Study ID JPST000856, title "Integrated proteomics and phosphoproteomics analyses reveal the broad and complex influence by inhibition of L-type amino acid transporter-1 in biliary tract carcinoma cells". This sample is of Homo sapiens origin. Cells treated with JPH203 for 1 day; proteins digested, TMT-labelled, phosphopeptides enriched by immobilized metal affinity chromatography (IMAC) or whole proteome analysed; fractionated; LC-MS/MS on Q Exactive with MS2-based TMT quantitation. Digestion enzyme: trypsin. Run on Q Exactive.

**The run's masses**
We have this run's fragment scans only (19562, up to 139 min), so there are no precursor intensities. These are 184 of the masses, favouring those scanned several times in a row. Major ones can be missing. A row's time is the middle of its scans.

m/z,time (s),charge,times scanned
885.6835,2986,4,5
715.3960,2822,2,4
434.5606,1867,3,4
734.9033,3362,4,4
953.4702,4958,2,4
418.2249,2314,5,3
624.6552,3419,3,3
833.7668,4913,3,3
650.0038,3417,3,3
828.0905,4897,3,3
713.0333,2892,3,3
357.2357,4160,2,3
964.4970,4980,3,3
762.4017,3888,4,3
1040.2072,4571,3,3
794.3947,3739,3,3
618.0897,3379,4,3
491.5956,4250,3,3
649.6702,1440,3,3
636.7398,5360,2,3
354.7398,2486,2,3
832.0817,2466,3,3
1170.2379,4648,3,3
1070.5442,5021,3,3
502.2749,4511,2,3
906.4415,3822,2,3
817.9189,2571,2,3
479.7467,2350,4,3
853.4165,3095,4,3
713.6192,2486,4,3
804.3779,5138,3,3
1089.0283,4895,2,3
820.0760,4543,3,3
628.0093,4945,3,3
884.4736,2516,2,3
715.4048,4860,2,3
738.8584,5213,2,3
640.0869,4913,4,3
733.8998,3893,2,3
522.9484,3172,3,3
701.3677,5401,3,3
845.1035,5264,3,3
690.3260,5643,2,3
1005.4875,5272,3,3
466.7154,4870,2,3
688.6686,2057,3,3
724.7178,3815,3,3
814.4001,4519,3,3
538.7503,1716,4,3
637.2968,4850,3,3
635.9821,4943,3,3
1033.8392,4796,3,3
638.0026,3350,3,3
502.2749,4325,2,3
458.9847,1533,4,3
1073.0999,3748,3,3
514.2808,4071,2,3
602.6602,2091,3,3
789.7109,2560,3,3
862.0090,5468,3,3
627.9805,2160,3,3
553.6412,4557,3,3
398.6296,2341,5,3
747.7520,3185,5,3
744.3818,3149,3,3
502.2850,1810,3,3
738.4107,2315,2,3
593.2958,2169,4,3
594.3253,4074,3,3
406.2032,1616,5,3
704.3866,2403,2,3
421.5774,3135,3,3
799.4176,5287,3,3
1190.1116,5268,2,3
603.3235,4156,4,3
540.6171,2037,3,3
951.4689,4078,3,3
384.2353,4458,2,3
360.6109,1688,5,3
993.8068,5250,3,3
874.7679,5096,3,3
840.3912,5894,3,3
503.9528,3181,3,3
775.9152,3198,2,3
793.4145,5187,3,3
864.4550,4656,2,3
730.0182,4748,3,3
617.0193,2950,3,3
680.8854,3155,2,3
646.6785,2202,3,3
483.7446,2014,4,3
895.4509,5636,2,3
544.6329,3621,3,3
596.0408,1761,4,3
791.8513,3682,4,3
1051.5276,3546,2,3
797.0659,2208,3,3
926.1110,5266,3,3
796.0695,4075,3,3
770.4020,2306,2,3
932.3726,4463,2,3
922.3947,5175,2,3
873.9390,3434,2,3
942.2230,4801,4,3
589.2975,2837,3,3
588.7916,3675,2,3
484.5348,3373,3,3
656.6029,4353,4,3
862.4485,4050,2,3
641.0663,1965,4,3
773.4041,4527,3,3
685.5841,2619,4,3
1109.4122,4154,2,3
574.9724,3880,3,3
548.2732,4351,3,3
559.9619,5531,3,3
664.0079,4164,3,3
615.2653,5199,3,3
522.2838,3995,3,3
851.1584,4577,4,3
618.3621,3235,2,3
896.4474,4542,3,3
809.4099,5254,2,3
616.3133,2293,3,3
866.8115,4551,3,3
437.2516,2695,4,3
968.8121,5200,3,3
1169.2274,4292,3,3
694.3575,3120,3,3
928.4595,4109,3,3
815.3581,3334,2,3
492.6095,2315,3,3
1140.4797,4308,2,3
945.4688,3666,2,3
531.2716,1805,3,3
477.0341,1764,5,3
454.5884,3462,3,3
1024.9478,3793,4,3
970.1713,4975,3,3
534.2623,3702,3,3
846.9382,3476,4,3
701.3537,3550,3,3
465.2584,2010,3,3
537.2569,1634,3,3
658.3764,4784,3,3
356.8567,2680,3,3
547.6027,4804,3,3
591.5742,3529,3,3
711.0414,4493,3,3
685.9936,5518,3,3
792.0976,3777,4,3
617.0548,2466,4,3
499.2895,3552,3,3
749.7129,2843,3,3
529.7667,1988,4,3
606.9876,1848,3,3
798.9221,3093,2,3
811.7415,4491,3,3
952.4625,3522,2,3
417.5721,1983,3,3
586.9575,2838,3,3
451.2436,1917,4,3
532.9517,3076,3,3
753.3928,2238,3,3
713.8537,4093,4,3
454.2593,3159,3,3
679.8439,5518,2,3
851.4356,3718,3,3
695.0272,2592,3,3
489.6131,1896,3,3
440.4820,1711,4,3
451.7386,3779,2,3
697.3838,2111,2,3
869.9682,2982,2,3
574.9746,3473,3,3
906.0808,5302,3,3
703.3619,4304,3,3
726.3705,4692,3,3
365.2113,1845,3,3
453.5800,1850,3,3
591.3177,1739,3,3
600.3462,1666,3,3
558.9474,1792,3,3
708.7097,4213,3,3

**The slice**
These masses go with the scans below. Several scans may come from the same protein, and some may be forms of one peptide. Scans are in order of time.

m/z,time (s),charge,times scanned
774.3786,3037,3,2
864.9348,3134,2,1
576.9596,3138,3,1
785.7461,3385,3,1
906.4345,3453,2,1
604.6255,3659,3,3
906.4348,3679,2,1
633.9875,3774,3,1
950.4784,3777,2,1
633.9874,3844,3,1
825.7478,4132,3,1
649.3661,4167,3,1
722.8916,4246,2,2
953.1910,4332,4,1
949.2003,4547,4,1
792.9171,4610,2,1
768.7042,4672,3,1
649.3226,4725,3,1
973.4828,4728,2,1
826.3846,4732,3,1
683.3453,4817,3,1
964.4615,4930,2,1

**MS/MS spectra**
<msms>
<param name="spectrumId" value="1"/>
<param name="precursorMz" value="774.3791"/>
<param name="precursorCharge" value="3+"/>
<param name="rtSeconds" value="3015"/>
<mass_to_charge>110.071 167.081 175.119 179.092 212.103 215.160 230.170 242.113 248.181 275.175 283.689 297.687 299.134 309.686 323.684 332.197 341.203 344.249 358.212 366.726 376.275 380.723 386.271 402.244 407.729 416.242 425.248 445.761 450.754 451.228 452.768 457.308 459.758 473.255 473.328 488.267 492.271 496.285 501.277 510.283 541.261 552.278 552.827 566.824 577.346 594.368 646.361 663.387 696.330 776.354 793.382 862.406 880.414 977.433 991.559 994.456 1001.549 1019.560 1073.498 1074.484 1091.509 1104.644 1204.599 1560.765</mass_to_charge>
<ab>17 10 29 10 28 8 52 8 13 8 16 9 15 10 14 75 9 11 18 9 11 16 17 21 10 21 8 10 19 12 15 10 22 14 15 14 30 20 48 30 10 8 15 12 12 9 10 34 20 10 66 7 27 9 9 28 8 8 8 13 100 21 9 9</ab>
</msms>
Leading candidate: (tmt)-RAHS(ph)PASTLPNSPGSTFER (confidence 0.99)
Source protein: Collagen alpha-1(XVII) chain (COL17A1, Q9UMD9)
Identified fragments:
- y10, 1091.509
- b4-98(2+), 332.197
- y7, 793.382
- cleaved tag, 230.170
- b4-98, 663.387
- b8-98(2+), 510.283
- y1, 175.119
- y9, 994.456
- internal PN, 212.103
- y8, 880.414
- b7-98(2+), 459.758
- b6-98(2+), 416.242
- y6, 696.330
- b1, 386.271
- immonium H, 110.071
- b5-98(2+), 380.723
- internal PNS, 299.134
- y10-17, 1074.484
- b9-98(2+), 566.824
- y3, 451.228
- b2, 457.308
- y7-17, 776.354
- b3, 594.368
- y11, 1204.599
- y9-17, 977.433
- y15, 1560.765
- b3(2+), 297.687
- b8-98, 1019.560
- y4, 552.278
- internal SPG, 242.113
- y10-18, 1073.498
- y8-18, 862.406

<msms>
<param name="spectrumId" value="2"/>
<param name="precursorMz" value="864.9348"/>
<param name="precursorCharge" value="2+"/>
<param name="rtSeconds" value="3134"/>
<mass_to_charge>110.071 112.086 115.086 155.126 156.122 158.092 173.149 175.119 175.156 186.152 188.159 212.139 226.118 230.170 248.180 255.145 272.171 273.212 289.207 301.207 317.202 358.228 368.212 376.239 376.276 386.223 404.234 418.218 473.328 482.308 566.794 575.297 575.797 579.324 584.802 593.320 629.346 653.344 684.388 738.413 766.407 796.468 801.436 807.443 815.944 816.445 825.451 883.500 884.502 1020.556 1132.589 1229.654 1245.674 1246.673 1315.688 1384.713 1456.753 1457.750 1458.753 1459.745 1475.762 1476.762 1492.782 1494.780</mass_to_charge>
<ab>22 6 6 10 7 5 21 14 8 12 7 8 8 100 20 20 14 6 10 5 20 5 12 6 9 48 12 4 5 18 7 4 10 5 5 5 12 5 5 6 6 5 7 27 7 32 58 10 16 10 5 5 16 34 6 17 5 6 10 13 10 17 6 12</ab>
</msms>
Leading candidate: (tmt)-SS(ph)PQHSLSNPLPR (confidence 0.60); or (tmt)-SSPQHS(ph)LSNPLPR (confidence 0.35)
Source protein: Serine/threonine-protein kinase tousled-like 2 (TLK2, Q86UE8)
Identified fragments (top candidate):
- cleaved tag, 230.170
- b2-98, 386.223
- immonium H, 110.071
- y2-17, 255.145
- b1, 317.202
- y4, 482.308
- y11, 1245.674
- y2, 272.171
- y1, 175.119
- a1, 289.207
- y9, 1020.556
- y8, 883.500
- parent-98(2+), 815.944
- immonium R-17, 112.086
- y1-17, 158.092
- y7, 796.468
- y5-17, 579.324
- b9-98(2+), 575.297
- b6-98(2+), 418.218

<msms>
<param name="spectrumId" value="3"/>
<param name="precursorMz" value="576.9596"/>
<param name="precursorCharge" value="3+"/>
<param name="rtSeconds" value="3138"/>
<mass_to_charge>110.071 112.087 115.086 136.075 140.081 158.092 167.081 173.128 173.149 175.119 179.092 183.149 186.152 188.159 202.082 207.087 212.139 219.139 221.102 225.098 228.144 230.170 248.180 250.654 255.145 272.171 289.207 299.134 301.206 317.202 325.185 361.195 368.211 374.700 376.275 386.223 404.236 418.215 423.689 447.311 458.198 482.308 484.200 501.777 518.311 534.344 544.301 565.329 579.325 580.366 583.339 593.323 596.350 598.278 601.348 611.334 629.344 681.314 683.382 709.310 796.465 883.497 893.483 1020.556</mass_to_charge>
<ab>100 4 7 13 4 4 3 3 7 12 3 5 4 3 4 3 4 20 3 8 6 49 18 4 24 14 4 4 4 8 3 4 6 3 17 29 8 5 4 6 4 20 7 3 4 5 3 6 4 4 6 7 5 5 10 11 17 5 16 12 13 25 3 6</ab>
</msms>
Leading candidate: (tmt)-SS(ph)PQHSLSNPLPR (confidence 0.98)
Source protein: Serine/threonine-protein kinase tousled-like 2 (TLK2, Q86UE8)
Identified fragments:
- immonium H, 110.071
- cleaved tag, 230.170
- b2-98, 386.223
- y8, 883.497
- y2-17, 255.145
- y4, 482.308
- y6, 683.382
- y2, 272.171
- y7, 796.465
- b4, 709.310
- y1, 175.119
- b4-98, 611.334
- internal HS, 225.098
- b1, 317.202
- b2, 484.200
- y9, 1020.556
- y5, 596.350
- b6-98(2+), 418.215
- a4, 681.314
- internal SN, 202.082
- b6-18(2+), 458.198
- immonium R-17, 112.087
- a1, 289.207
- internal SNP, 299.134
- y1-17, 158.092
- y5-17, 579.325
- b5(2+), 423.689
- parent-98(3+), 544.301
- b5-98(2+), 374.700
- y9-18(2+), 501.777
- internal HS-18, 207.087
- internal NPL, 325.185

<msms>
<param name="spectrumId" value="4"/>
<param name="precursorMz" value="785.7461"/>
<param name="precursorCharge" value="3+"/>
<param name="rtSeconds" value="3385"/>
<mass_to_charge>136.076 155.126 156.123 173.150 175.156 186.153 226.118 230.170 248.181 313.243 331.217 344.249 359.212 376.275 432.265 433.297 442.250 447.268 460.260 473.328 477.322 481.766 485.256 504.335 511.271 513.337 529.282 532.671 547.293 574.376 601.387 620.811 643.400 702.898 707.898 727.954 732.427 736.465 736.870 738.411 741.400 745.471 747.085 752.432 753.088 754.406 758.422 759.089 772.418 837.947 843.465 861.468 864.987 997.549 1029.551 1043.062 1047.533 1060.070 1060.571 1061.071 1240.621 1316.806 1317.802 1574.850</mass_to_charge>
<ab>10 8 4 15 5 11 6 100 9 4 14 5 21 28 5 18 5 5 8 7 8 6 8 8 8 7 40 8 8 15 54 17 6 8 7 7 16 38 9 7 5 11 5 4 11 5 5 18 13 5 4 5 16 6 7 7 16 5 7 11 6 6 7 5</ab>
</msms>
Leading candidate: (tmt)-ETS(ph)PQVK(tmt)GEEMPAGK(tmt) (confidence 0.98)
Source protein: RNA exonuclease 4 (REXO4, Q9GZR2)
Identified fragments:
- cleaved tag, 230.170
- y4, 601.387
- b3-98, 529.282
- y1, 376.275
- b1, 359.212
- y2, 433.297
- y12(2+), 864.987
- y5, 732.427
- y8, 1047.533
- a1, 331.217
- parent-98(3+), 753.088
- b2, 460.260
- y9(2+), 702.898
- y3, 504.335
- internal VK(tmt)GE, 643.400
- internal PAG, 226.118
- y6, 861.468
- a2, 432.265
- b2-18, 442.250
- y10(2+), 752.432
- y6-18, 843.465

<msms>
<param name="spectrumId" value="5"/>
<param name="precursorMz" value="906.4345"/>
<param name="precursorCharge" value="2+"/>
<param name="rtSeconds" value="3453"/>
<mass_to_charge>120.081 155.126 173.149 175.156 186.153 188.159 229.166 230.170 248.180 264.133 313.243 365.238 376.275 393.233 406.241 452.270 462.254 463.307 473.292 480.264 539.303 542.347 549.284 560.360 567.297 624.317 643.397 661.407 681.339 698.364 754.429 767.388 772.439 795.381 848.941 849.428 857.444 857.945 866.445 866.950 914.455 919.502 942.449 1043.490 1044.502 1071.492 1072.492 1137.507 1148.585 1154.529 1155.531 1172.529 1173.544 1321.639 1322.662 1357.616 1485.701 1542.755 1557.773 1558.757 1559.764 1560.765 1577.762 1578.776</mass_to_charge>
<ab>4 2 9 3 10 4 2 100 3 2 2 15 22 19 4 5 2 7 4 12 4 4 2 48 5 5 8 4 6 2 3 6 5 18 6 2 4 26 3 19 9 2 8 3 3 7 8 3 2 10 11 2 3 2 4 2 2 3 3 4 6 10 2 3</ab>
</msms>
Leading candidate: (tmt)-YSSGGNFET(ph)PSK(tmt) (confidence 0.99)
Source protein: Occludin (OCLN, Q16625)
Identified fragments:
- cleaved tag, 230.170
- y3, 560.360
- y1, 376.275
- b1, 393.233
- b6, 795.381
- a1, 365.238
- b2, 480.264
- b9-98+i, 1155.531
- b9-98, 1154.529
- a7, 914.455
- y4-98, 643.397
- b8+i, 1072.492
- b7, 942.449
- b8, 1071.492
- y2, 463.307
- b5, 681.339
- a6, 767.388
- b3, 567.297
- a2, 452.270
- b4, 624.317
- y5-98, 772.439
- parent-98(2+), 857.444
- a3, 539.303
- y3-18, 542.347
- immonium F, 120.081
- b3-18, 549.284
- y6-98, 919.502
- b2-18, 462.254

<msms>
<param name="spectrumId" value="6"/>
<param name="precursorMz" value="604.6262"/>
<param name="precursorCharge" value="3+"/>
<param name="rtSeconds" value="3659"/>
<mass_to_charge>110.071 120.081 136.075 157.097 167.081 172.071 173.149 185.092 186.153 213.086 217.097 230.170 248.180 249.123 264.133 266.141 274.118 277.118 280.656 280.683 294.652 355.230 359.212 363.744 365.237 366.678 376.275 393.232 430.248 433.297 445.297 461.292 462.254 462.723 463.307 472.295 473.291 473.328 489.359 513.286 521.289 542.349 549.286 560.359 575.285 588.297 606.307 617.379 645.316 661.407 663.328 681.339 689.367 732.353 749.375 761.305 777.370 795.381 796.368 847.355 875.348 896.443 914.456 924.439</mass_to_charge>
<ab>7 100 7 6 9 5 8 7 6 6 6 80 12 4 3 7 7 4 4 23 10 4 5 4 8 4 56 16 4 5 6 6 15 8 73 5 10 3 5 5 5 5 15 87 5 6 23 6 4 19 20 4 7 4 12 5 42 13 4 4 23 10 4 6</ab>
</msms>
Same neutral mass as scan 5, at another charge, but 3 min later. A modification may sit on another residue here, which would move the fragments between the two sites. Shared peaks include that scan's b1, y1, y2 and y3.
Leading candidate: (tmt)-YS(ph)SGGNFETPSK(tmt) (confidence 0.75); or (tmt)-YSS(ph)GGNFETPSK(tmt) (confidence 0.25)
Source protein: Occludin (OCLN, Q16625)
Identified fragments (top candidate):
- immonium F, 120.081
- y3, 560.359
- cleaved tag, 230.170
- y2, 463.307
- y1, 376.275
- b6-98, 777.370
- b4-98, 606.307
- b6, 875.348
- y3(2+), 280.683
- b5-98, 663.328
- y4, 661.407
- b1, 393.232
- b3-98, 549.286
- b2-98, 462.254
- internal PS-18, 167.081
- a1, 365.237
- immonium Y, 136.075
- internal PS, 185.092
- b7-98, 924.439
- y2-18, 445.297
- internal PS-28, 157.097
- b5, 761.305
- y3-18, 542.349
- internal GN, 172.071
- internal FE, 277.118
- a6, 847.355
- internal FE-28, 249.123

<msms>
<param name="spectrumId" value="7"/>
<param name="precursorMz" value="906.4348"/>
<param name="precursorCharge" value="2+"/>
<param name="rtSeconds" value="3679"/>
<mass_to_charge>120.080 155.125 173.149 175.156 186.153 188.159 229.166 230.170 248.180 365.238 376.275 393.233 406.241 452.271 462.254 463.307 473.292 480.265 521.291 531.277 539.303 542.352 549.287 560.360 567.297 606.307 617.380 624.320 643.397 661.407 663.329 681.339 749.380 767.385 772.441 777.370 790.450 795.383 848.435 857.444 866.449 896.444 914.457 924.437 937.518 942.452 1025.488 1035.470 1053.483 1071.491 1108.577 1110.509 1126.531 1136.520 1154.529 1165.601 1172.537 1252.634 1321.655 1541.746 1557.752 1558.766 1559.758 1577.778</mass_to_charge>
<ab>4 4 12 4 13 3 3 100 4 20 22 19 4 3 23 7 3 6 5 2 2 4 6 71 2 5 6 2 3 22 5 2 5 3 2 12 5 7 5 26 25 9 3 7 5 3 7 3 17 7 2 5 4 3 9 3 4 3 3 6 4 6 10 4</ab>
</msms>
Same precursor as scan 5, but 4 min later. A modification may sit on another residue here, which would move the fragments between the two sites. Shared peaks include scan 5's b1, y1, y2 and y3.
Leading candidate: (tmt)-YS(ph)SGGNFETPSK(tmt) (confidence 0.55); or (tmt)-YSS(ph)GGNFETPSK(tmt) (confidence 0.45)
Source protein: Occludin (OCLN, Q16625)
Identified fragments (top candidate):
- cleaved tag, 230.170
- y3, 560.360
- parent-98(2+), 857.444
- b2-98, 462.254
- y4, 661.407
- y1, 376.275
- a1, 365.238
- b1, 393.233
- b8-98, 1053.483
- b6-98, 777.370
- b9-98, 1154.529
- b7-98, 924.437
- y2, 463.307
- b3-98, 549.287
- y5, 790.450
- b4-98, 606.307
- y6, 937.518
- b5-98, 663.329
- immonium F, 120.080
- y3-18, 542.352
- y9, 1165.601
- y11-98, 1321.655
- y4-18, 643.397
- y10, 1252.634
- y8, 1108.577
- y5-18, 772.441

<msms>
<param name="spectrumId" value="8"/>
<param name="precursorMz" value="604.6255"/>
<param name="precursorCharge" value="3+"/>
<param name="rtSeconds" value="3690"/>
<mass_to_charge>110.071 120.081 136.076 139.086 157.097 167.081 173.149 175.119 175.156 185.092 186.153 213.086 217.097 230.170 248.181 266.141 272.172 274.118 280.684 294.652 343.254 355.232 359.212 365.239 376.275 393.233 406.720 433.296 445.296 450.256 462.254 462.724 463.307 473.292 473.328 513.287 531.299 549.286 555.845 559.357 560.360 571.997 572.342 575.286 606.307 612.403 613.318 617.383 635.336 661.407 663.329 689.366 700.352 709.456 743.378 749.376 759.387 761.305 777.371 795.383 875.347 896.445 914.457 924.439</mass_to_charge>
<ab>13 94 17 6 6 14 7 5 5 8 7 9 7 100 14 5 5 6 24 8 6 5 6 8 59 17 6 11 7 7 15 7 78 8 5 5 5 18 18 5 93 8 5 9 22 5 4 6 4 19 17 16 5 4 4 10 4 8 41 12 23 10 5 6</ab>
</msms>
Same neutral mass as scan 5, in a different charge state, but 4 min later. A modification may sit on another residue here, which would move the fragments between the two sites. Shared peaks include that scan's b1, y1, y2 and y3.
Leading candidate: (tmt)-YS(ph)SGGNFETPSK(tmt) (confidence 0.75); or (tmt)-YSS(ph)GGNFETPSK(tmt) (confidence 0.25)
Source protein: Occludin (OCLN, Q16625)
Identified fragments (top candidate):
- cleaved tag, 230.170
- immonium F, 120.081
- y3, 560.360
- y2, 463.307
- y1, 376.275
- b6-98, 777.371
- y3(2+), 280.684
- b6, 875.347
- b4-98, 606.307
- y4, 661.407
- b3-98, 549.286
- b1, 393.233
- b5-98, 663.329
- immonium Y, 136.076
- b2-98, 462.254
- internal PS-18, 167.081
- a1, 365.239
- internal PS, 185.092
- b5, 761.305
- y2-18, 445.296
- internal PS-28, 157.097
- b7-98, 924.439
- y3-17(2+), 272.172

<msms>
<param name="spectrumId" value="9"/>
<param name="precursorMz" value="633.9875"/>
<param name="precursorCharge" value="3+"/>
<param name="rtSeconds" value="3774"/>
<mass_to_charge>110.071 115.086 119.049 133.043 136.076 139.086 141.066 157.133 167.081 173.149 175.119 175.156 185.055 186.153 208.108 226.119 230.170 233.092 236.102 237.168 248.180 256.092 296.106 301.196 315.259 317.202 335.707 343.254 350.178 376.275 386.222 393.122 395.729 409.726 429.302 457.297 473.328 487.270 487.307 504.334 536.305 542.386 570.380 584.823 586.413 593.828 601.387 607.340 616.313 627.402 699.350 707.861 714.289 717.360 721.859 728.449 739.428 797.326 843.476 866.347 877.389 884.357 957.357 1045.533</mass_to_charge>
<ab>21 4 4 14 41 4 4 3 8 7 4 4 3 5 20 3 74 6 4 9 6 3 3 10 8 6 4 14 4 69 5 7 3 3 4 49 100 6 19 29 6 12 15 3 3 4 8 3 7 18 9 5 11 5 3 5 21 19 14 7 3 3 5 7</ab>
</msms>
Leading candidate: (tmt)-LNLGTDSDSS(ph)PQK(tmt) (confidence 0.90); or (tmt)-LNLGTDSDS(ph)SPQK(tmt) (confidence 0.10)
Source protein: Serine/threonine-protein kinase N1 (PKN1, Q16512)
Identified fragments (top candidate):
- cleaved tag, 230.170
- y1, 376.275
- b2, 457.297
- y2, 504.334
- y2-17, 487.307
- b4, 627.402
- b3, 570.380
- b6, 843.476
- b1, 343.254
- a3, 542.386
- y3(2+), 301.196
- y3, 601.387
- a1, 315.259
- b8, 1045.533
- b5, 728.449
- y4-98(2+), 335.707
- a2, 429.302

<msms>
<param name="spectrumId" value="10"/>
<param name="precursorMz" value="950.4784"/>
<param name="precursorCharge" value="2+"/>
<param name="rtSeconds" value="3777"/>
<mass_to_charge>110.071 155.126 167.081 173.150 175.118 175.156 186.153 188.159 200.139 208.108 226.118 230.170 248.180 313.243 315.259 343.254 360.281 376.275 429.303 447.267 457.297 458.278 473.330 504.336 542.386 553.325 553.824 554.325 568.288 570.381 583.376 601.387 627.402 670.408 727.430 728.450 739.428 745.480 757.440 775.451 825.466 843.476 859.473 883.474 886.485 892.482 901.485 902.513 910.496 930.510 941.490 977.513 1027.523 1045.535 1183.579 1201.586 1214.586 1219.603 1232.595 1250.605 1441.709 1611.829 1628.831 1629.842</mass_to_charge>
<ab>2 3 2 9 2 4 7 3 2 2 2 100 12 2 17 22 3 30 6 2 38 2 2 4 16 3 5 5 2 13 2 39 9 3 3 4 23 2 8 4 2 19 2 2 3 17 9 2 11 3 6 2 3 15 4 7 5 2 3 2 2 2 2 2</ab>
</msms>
The same neutral mass as scan 9, at another charge and at about the same time. Shared peaks include scan 9's b3, b4, b5, b6, b8, y1, y2 and y3.
Leading candidate: (tmt)-LNLGTDSDSS(ph)PQK(tmt) (confidence 0.95)
Source protein: Serine/threonine-protein kinase N1 (PKN1, Q16512)
Identified fragments:
- cleaved tag, 230.170
- y3, 601.387
- b2, 457.297
- y1, 376.275
- b1, 343.254
- b6, 843.476
- a1, 315.259
- a3, 542.386
- b8, 1045.535
- b3, 570.381
- b4, 627.402
- parent-98(2+), 901.485
- y5-98, 757.440
- b10-98, 1201.586
- a2, 429.303
- y2, 504.336
- b5, 728.450
- b7, 930.510
- b8-18, 1027.523
- y4-98, 670.408
- y10-98, 1232.595
- internal PQ, 226.118
- a7, 902.513
- b6-18, 825.466
- y3-18, 583.376

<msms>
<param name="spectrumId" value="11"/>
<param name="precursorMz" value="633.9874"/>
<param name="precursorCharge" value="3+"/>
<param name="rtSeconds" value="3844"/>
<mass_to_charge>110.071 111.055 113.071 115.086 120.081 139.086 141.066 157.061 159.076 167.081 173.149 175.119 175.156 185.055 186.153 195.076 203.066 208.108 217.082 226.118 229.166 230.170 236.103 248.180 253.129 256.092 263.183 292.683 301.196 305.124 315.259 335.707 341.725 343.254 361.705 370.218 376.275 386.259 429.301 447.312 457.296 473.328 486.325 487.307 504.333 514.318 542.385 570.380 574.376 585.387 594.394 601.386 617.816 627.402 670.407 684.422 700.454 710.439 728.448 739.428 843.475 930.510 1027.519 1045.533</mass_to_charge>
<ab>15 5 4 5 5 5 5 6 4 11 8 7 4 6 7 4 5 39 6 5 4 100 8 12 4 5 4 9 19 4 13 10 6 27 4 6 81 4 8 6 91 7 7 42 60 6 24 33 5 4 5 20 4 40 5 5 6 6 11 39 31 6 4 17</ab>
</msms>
Same precursor as scan 9. Shared peaks include scan 9's b4, b5, b6, b8, y1, y2, y3 and y3(2+).
Leading candidate: (tmt)-LNLGTDSDSS(ph)PQK(tmt) (confidence 0.95)
Source protein: Serine/threonine-protein kinase N1 (PKN1, Q16512)
Identified fragments:
- cleaved tag, 230.170
- b2, 457.296
- y1, 376.275
- y2, 504.333
- y2-17, 487.307
- b4, 627.402
- b3, 570.380
- b6, 843.475
- b1, 343.254
- a3, 542.385
- y3, 601.386
- y3(2+), 301.196
- b8, 1045.533
- a1, 315.259
- b5, 728.448
- y4-98(2+), 335.707
- y3-17(2+), 292.683
- a2, 429.301
- y2-18, 486.325
- a5, 700.454
- internal DS-18, 185.055
- b5-18, 710.439
- internal TD, 217.082
- b7, 930.510
- internal GT-18, 141.066
- internal PQ, 226.118
- internal DS, 203.066
- y4-98, 670.407
- internal GT, 159.076
- b8-18, 1027.519

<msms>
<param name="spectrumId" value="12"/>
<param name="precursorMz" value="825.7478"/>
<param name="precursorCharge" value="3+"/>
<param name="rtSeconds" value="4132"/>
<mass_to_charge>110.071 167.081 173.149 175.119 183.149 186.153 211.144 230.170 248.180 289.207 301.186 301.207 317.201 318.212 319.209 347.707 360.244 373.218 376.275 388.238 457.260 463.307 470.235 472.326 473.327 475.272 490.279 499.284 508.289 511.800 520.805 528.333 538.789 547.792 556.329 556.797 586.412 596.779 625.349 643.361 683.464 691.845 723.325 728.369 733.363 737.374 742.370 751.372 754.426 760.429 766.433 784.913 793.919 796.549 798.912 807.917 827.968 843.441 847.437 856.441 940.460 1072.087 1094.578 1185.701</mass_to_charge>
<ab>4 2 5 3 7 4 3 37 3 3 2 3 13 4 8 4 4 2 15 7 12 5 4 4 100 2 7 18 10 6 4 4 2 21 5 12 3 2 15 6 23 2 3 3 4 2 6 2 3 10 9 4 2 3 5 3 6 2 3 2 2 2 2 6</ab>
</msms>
Leading candidate: (tmt)-SASVS(ph)PT(ph)RN(deam)SSNTLPIPK(tmt) (confidence 0.25); or (tmt)-SASVS(ph)PTRNSS(ph)NTLPIPK(tmt) isolated at M+1 (confidence 0.10); or (tmt)-SASVS(ph)PTRNS(ph)SNTLPIPK(tmt) isolated at M+1 (confidence 0.10); or (tmt)-SAS(ph)VSPTRNSS(ph)NTLPIPK(tmt) isolated at M+1 (confidence 0.10); or something unlisted (confidence 0.45)
Source protein: Collagen alpha-1(XVII) chain (COL17A1, Q9UMD9), if the peptide is right
Identified fragments (top candidate):
- y2, 473.327
- cleaved tag, 230.170
- y4, 683.464
- y1, 376.275
- b1, 317.201
- b3-18, 457.260
- b2, 388.238
- internal LP-28, 183.149
- y9, 1185.701
- b5-98, 643.361
- b4-18, 556.329
- a2, 360.244
- b5-18, 723.325
- a1, 289.207
- y3, 586.412
- internal LP, 211.144
- y5, 796.549
- b9-98(2+), 596.779
- b3, 475.272

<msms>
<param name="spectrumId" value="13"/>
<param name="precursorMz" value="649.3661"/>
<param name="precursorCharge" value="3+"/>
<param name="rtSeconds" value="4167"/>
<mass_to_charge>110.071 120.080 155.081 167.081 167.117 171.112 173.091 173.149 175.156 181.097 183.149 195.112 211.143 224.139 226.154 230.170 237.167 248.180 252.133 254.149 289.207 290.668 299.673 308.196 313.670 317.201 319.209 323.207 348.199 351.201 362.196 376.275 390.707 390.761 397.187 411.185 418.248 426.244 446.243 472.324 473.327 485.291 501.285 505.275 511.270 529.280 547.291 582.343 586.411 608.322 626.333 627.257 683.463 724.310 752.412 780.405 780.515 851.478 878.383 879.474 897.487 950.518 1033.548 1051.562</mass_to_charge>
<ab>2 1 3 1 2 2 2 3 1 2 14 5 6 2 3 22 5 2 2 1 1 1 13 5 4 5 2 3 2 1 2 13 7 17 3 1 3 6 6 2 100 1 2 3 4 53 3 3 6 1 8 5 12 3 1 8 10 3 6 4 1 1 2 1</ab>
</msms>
Leading candidate: (tmt)-ES(ph)WHGK(tmt)PLPK(tmt) (confidence 0.90)
Source protein: Transketolase (TKT, P29401)
Identified fragments:
- y2, 473.327
- cleaved tag, 230.170
- y1, 376.275
- y4, 683.463
- y3, 586.411
- y2(2+), 237.167
- internal PLP, 308.196
- immonium H, 110.071

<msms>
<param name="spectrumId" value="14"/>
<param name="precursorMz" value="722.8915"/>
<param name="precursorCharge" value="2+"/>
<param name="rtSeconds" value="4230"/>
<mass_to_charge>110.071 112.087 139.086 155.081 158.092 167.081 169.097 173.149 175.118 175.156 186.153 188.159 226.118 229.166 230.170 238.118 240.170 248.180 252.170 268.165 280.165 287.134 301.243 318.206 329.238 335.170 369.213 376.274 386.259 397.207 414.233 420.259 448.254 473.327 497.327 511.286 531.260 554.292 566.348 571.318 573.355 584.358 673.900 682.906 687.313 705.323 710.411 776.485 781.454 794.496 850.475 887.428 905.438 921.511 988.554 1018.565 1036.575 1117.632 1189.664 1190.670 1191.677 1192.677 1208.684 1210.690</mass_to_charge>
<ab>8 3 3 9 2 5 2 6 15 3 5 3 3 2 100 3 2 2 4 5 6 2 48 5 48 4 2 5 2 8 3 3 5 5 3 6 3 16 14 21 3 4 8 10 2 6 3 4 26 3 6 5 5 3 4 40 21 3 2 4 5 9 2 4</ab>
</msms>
Leading candidate: (tmt)-VPAS(ph)PLPGLER (confidence 0.99)
Source protein: Serine/threonine-protein kinase MARK2 (MARK2, Q7KZI7)
Identified fragments:
- cleaved tag, 230.170
- b1, 329.238
- a1, 301.243
- y10-98, 1018.565
- y7, 781.454
- y5, 571.318
- y5-17, 554.292
- y1, 175.118
- b4-98, 566.348
- internal PG, 155.081
- internal PGLE, 397.207
- parent-98(2+), 673.900
- y8-98, 850.475
- internal LPG, 268.165
- b6-98, 776.485
- b3, 497.327
- y9-98, 921.511
- immonium R-17, 112.087
- y1-17, 158.092
- internal PA, 169.097
- y2-17, 287.134

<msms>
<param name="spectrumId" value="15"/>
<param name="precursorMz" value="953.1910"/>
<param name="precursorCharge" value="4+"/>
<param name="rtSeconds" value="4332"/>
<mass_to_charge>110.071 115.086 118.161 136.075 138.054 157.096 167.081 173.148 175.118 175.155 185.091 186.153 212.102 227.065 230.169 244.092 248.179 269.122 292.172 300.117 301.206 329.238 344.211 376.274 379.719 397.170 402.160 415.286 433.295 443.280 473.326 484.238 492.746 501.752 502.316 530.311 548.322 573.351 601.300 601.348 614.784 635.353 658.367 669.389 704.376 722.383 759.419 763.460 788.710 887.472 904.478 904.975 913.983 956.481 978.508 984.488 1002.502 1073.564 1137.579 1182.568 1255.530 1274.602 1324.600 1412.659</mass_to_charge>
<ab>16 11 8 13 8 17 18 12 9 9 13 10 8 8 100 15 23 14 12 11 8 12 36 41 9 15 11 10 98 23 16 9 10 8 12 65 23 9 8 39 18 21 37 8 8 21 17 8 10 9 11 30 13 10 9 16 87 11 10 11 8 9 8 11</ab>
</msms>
Leading candidate: (tmt)-NVSAGTQDVPS(ph)PPSDYVERVDSPM(ox)AYSSN(deam)GK(tmt) (confidence 0.90)
Source protein: Occludin (OCLN, Q16625)
Identified fragments:
- cleaved tag, 230.169
- y2, 433.295
- b8, 1002.502
- b3, 530.311
- y1, 376.274
- b4, 601.348
- b5, 658.367
- b1, 344.211
- y3, 548.322
- b2, 443.280
- y5, 722.383
- y4, 635.353
- internal PS-18, 167.081
- internal PS-28, 157.096
- b6, 759.419
- b8-18, 984.488
- internal QD, 244.092
- internal PPSD, 397.170
- internal PS, 185.091
- immonium Y, 136.075
- a3, 502.316
- internal PSD, 300.117
- y9-18, 1182.568
- internal GTQD, 402.160
- y7, 956.481
- a2, 415.286
- a4, 573.351
- b7, 887.472
- y5-18, 704.376

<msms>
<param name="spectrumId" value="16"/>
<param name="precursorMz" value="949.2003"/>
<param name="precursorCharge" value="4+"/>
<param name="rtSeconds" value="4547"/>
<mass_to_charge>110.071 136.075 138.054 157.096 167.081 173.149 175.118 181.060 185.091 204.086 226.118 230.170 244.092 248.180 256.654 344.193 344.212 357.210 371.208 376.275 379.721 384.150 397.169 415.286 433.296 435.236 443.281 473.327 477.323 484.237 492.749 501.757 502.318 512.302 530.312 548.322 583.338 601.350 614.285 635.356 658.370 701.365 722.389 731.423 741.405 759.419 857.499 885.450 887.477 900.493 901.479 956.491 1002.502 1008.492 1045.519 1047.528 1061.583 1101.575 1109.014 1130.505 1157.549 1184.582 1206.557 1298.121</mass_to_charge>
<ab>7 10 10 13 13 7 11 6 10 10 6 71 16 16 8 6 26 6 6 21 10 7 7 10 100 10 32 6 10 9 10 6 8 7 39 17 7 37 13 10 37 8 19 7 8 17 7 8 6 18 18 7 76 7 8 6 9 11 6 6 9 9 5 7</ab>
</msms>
Compared with scan 15, the neutral mass is about 15.96 Da lighter. The peaks in common include that scan's b7, b8, y1, y2, y3, y4, y5 and y7.
Leading candidate: (tmt)-NVSAGTQDVPS(ph)PPSDYVERVDSPMAYSSN(deam)GK(tmt) (confidence 0.90)
Source protein: Occludin (OCLN, Q16625)
Identified fragments:
- y2, 433.296
- b8, 1002.502
- cleaved tag, 230.170
- b3, 530.312
- b4, 601.350
- b5, 658.370
- b2, 443.281
- b1, 344.212
- y1, 376.275
- y5, 722.389
- b6, 759.419
- y3, 548.322
- internal QD, 244.092
- internal PS-28, 157.096
- internal PS-18, 167.081
- b9, 1101.575
- immonium Y, 136.075
- y4, 635.356
- a2, 415.286
- internal PS, 185.091
- y9, 1184.582
- y19-18(2+), 1157.549
- y6, 885.450
- a3, 502.318
- b6-18, 741.405
- a6, 731.423
- b3-18, 512.302
- b4-18, 583.338
- internal PPSD, 397.169
- y7, 956.491
- y22-98(2+), 1298.121
- b7, 887.477
- y18-18(2+), 1109.014
- y20-17(2+), 1206.557

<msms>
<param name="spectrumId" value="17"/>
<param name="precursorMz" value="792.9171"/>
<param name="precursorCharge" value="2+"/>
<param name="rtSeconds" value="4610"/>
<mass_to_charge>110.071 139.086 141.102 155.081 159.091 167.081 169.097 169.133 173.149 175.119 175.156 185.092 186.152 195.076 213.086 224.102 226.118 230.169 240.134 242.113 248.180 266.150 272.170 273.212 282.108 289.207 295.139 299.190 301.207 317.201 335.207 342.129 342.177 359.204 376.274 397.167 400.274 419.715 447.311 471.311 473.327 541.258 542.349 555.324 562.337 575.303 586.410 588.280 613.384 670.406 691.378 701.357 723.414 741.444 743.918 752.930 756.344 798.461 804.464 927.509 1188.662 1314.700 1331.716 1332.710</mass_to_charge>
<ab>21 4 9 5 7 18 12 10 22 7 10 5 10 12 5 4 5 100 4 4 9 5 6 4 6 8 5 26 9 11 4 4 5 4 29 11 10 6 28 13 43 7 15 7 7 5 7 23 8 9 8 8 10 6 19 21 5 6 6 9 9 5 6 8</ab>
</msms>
Leading candidate: (tmt)-S(ph)PSSLLEDAK(tmt) (confidence 0.98)
Source protein: Tyrosine-protein kinase ABL2 (ABL2, P42684)
Identified fragments:
- cleaved tag, 230.169
- y1, 376.274
- y2, 447.311
- b1, 397.167
- y9, 1188.662
- y4, 691.378
- y3, 562.337
- y5, 804.464

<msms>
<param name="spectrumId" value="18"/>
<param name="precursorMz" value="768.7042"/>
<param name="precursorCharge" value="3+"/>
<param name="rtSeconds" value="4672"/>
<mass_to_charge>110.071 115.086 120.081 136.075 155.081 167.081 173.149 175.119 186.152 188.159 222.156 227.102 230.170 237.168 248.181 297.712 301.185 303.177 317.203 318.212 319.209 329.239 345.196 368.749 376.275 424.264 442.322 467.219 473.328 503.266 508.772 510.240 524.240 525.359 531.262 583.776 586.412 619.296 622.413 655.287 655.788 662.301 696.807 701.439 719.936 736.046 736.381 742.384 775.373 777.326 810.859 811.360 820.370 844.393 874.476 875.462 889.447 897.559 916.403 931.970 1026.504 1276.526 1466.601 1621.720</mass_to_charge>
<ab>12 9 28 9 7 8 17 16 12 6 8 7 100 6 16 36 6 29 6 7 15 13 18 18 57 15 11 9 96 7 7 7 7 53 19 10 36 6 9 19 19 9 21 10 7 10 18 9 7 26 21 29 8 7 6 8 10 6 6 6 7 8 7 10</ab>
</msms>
Leading candidate: (tmt)-DGEMDRNFDT(ph)LDLPK(tmt) (confidence 0.99)
Source protein: Splicing regulator ARVCF (ARVCF, O00192)
Identified fragments:
- cleaved tag, 230.170
- y2, 473.328
- y1, 376.275
- y3, 586.412
- b12-98(2+)+i, 811.360
- immonium F, 120.081
- b5, 777.326
- b10-98(2+), 696.807
- b12-98(2+), 810.859
- b9(2+)+i, 655.788
- b9(2+), 655.287
- b3, 531.262
- parent-98(3+)+i, 736.381
- b1, 345.196
- parent-98(3+), 736.046
- y4, 701.439
- b4, 662.301
- b6(2+), 467.219
- b7(2+), 524.240
- a3, 503.266
- y2(2+), 237.168
- a1, 317.203
- y6-98, 897.559

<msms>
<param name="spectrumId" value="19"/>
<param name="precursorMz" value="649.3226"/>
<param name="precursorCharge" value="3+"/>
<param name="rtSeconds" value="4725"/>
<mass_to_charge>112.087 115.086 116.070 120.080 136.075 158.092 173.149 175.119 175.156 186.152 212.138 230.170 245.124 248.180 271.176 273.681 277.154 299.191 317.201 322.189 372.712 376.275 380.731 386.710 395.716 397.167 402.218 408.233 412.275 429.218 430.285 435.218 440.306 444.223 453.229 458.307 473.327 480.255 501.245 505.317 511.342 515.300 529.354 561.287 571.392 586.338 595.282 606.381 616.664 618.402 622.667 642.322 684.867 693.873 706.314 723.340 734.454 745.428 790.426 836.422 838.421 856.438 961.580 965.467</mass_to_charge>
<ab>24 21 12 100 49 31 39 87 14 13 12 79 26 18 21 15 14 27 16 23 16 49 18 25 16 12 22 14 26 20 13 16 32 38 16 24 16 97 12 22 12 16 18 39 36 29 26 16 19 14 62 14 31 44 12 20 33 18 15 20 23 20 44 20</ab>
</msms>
Leading candidate: (tmt)-SLVT(ph)DRELQDAFSR (confidence 0.85); or (tmt)-S(ph)LVTDRELQDAFSR (confidence 0.10)
Source protein: Probable rRNA-processing protein EBP2 (EBNA1BP2, Q99848)
Identified fragments (top candidate):
- immonium F, 120.080
- y4, 480.255
- y1, 175.119
- cleaved tag, 230.170
- y9(2+), 561.287
- y1-17, 158.092
- b10-98(2+), 684.867
- y2-17, 245.124
- y5, 595.282
- b2-18, 412.275
- immonium R-17, 112.087
- y7, 836.422
- y8, 965.467
- y6, 723.340
- parent-98(3+), 616.664
- b3, 529.354
- b1, 317.201
- b2, 430.285
- y6-17, 706.314
- b3-18, 511.342

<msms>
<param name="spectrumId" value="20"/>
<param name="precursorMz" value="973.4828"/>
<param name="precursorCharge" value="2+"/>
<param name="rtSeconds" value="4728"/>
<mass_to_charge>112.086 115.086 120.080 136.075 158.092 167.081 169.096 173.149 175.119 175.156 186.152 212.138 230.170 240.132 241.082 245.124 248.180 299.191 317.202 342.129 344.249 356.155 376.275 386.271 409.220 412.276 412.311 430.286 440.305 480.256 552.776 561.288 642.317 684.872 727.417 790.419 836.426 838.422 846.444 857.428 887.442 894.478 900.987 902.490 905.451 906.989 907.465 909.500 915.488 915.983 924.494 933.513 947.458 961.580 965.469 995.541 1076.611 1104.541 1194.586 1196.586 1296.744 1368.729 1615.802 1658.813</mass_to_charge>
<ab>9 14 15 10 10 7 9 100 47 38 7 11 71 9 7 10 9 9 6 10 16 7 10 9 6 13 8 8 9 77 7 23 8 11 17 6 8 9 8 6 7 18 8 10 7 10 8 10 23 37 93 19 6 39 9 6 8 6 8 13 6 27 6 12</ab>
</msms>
Same neutral mass as scan 19, in a different charge state and at about the same time. Recurring here: scan 19's b1, b2, y1, y4, y7, y8 and y9(2+).
Leading candidate: (tmt)-SLVT(ph)DRELQDAFSR (confidence 0.90); or (tmt)-S(ph)LVTDRELQDAFSR (confidence 0.05)
Source protein: Probable rRNA-processing protein EBP2 (EBNA1BP2, Q99848)
Identified fragments (top candidate):
- parent-98(2+), 924.494
- y4, 480.256
- cleaved tag, 230.170
- y1, 175.119
- b10-98, 1368.729
- y9(2+), 561.288
- b5-98, 727.417
- immonium F, 120.080
- b2-18, 412.276
- b10-98(2+), 684.872
- y2-17, 245.124
- y1-17, 158.092
- y8, 965.469
- immonium R-17, 112.086
- y7, 836.426
- b2, 430.286
- y9-17(2+), 552.776
- y9-17, 1104.541
- y3, 409.220
- y8-18, 947.458
- b1, 317.202

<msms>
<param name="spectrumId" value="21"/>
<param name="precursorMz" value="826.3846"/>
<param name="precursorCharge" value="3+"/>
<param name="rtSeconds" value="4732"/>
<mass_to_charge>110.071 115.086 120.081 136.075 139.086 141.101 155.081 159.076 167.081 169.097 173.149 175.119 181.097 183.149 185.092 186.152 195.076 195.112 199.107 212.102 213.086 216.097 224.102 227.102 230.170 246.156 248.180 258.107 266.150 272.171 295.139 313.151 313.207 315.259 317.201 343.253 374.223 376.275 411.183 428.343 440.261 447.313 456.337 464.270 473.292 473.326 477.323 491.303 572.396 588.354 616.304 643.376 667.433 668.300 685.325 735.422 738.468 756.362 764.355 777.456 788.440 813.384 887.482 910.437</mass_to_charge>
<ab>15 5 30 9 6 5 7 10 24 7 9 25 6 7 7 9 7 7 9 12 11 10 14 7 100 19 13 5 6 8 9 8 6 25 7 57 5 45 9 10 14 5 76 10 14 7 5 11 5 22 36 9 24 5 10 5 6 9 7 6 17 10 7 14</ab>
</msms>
Leading candidate: (tmt)-LIPNAT(ph)GTGTFSPGAS(ph)PGSEAR (confidence 0.45); or (tmt)-LIPNATGTGTFS(ph)PGAS(ph)PGSEAR (confidence 0.35); or (tmt)-LIPNATGT(ph)GTFSPGAS(ph)PGSEAR (confidence 0.15); or (tmt)-LIPNATGTGT(ph)FSPGAS(ph)PGSEAR (confidence 0.05)
Source protein: Serine/threonine-protein kinase N1 (PKN1, Q16512)
Identified fragments (top candidate):
- cleaved tag, 230.170
- b2, 456.337
- b1, 343.253
- y6, 616.304
- immonium F, 120.081
- a1, 315.259
- y1, 175.119
- b4, 667.433
- y2, 246.156
- y10-98, 910.437
- y9-98, 813.384
- a2, 428.343
- internal GTG, 216.097
- y7-98, 685.325
- y8-98, 756.362
- internal SPGA, 313.151
- b5, 738.468

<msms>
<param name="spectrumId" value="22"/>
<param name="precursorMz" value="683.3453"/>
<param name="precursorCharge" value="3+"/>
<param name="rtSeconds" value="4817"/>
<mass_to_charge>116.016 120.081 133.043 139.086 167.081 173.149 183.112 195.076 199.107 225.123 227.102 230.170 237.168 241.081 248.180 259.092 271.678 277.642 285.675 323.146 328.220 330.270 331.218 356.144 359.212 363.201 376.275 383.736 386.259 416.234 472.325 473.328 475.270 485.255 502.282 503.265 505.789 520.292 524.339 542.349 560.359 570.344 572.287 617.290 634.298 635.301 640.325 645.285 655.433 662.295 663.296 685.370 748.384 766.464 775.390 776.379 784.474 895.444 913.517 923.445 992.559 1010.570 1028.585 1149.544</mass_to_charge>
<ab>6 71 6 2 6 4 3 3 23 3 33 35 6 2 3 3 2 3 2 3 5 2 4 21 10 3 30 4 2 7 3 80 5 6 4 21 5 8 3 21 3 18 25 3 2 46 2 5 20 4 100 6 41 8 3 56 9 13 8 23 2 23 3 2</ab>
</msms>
Leading candidate: (tmt)-EEEK(tmt)S(ph)PVS(ph)APK(tmt) (confidence 0.55); or (tmt)-EEEK(tmt)S(ph)PVAS(ph)PK(tmt) (confidence 0.25); or something unlisted (confidence 0.20)
Source protein: Krueppel-like factor 10 (KLF10, Q13118), if the peptide is right
Identified fragments (top candidate):
- y2, 473.328
- cleaved tag, 230.170
- y1, 376.275
- b1, 359.212
- y2(2+), 237.168
- a1, 331.218

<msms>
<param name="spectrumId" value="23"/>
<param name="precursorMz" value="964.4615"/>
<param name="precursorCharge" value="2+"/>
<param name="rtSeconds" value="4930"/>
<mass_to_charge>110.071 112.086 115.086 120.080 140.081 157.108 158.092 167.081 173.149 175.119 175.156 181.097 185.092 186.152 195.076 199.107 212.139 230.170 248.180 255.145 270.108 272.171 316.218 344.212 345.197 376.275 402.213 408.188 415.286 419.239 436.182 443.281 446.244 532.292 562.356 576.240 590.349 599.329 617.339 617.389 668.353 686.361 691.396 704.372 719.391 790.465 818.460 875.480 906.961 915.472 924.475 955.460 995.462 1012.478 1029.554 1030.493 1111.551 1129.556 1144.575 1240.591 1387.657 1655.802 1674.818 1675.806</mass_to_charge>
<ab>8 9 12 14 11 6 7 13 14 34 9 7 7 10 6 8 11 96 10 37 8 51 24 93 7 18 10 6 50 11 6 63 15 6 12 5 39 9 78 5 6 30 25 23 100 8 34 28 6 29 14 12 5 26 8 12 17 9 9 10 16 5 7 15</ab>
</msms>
Leading candidate: (tmt)-NVFEVGPGDS(ph)PTFPR (confidence 0.99)
Source protein: Mitogen-activated protein kinase kinase kinase 11 (MAP3K11, Q16584)
Identified fragments:
- b4, 719.391
- cleaved tag, 230.170
- b1, 344.212
- y5, 617.339
- b2, 443.281
- y2, 272.171
- a2, 415.286
- b3, 590.349
- y2-17, 255.145
- y1, 175.119
- b5, 818.460
- y6-98, 686.361
- parent-98(2+), 915.472
- b6, 875.480
- y10-98, 1012.478
- a4, 691.396
- a1, 316.218
- y11-98, 1111.551
- y13-98, 1387.657
- immonium F, 120.080
- a3, 562.356
- parent-18(2+), 955.460
- y3, 419.239
- y3-17, 402.213
- y12-98, 1240.591
- y5-18, 599.329
- b9, 1144.575
- immonium R-17, 112.086
- internal PGD, 270.108
- internal PT, 199.107
- a5, 790.465
- b8, 1029.554
- y1-17, 158.092
- internal PT-18, 181.097
- y1-18, 157.108

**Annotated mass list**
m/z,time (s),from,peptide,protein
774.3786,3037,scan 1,(tmt)-RAHS(ph)PASTLPNSPGSTFER,COL17A1
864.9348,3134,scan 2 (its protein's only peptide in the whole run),(tmt)-SS(ph)PQHSLSNPLPR (site uncertain),TLK2 (rests on one peptide)
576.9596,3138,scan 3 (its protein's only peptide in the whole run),(tmt)-SS(ph)PQHSLSNPLPR,TLK2 (rests on one peptide)
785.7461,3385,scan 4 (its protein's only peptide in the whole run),(tmt)-ETS(ph)PQVK(tmt)GEEMPAGK(tmt),REXO4 (rests on one peptide)
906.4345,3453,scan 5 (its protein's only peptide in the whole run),(tmt)-YSSGGNFET(ph)PSK(tmt),OCLN (rests on one peptide)
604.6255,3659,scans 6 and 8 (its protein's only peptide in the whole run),(tmt)-YS(ph)SGGNFETPSK(tmt) (site uncertain),OCLN (rests on one peptide)
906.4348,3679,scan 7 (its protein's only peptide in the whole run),(tmt)-YS(ph)SGGNFETPSK(tmt) (site uncertain),OCLN (rests on one peptide)
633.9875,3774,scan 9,(tmt)-LNLGTDSDSS(ph)PQK(tmt) (site uncertain),PKN1
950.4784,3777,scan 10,(tmt)-LNLGTDSDSS(ph)PQK(tmt),PKN1
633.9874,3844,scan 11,(tmt)-LNLGTDSDSS(ph)PQK(tmt),PKN1
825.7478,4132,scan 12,(tmt)-SASVS(ph)PT(ph)RN(deam)SSNTLPIPK(tmt) (only a guess),"COL17A1, if the peptide is right"
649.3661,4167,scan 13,(tmt)-ES(ph)WHGK(tmt)PLPK(tmt),TKT
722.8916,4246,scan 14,(tmt)-VPAS(ph)PLPGLER,MARK2
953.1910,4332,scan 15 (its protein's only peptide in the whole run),(tmt)-NVSAGTQDVPS(ph)PPSDYVERVDSPM(ox)AYSSN(deam)GK(tmt),OCLN (rests on one peptide)
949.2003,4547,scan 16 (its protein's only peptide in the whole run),(tmt)-NVSAGTQDVPS(ph)PPSDYVERVDSPMAYSSN(deam)GK(tmt),OCLN (rests on one peptide)
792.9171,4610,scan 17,(tmt)-S(ph)PSSLLEDAK(tmt),ABL2
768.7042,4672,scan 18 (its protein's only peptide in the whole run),(tmt)-DGEMDRNFDT(ph)LDLPK(tmt),ARVCF (rests on one peptide)
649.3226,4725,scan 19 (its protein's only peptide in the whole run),(tmt)-SLVT(ph)DRELQDAFSR (site uncertain),EBNA1BP2 (rests on one peptide)
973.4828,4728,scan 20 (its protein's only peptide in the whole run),(tmt)-SLVT(ph)DRELQDAFSR (site uncertain),EBNA1BP2 (rests on one peptide)
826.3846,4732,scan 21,(tmt)-LIPNAT(ph)GTGTFSPGAS(ph)PGSEAR (site uncertain),PKN1
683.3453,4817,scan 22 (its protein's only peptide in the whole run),(tmt)-EEEK(tmt)S(ph)PVS(ph)APK(tmt) (uncertain),"KLF10, if the peptide is right (rests on one peptide)"
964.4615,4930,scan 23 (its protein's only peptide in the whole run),(tmt)-NVFEVGPGDS(ph)PTFPR,MAP3K11 (rests on one peptide)

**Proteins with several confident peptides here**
- Scans 5, 6, 7, 8, 15 and 16: 2 peptides of Occludin (OCLN, Q16625). These scans cover residues 300-330 and 368-379 of its 522 residues.
- Scans 9, 10, 11 and 21: 2 peptides of Serine/threonine-protein kinase N1 (PKN1, Q16512). These scans cover residues 522-543 and 553-565 of its 942 residues.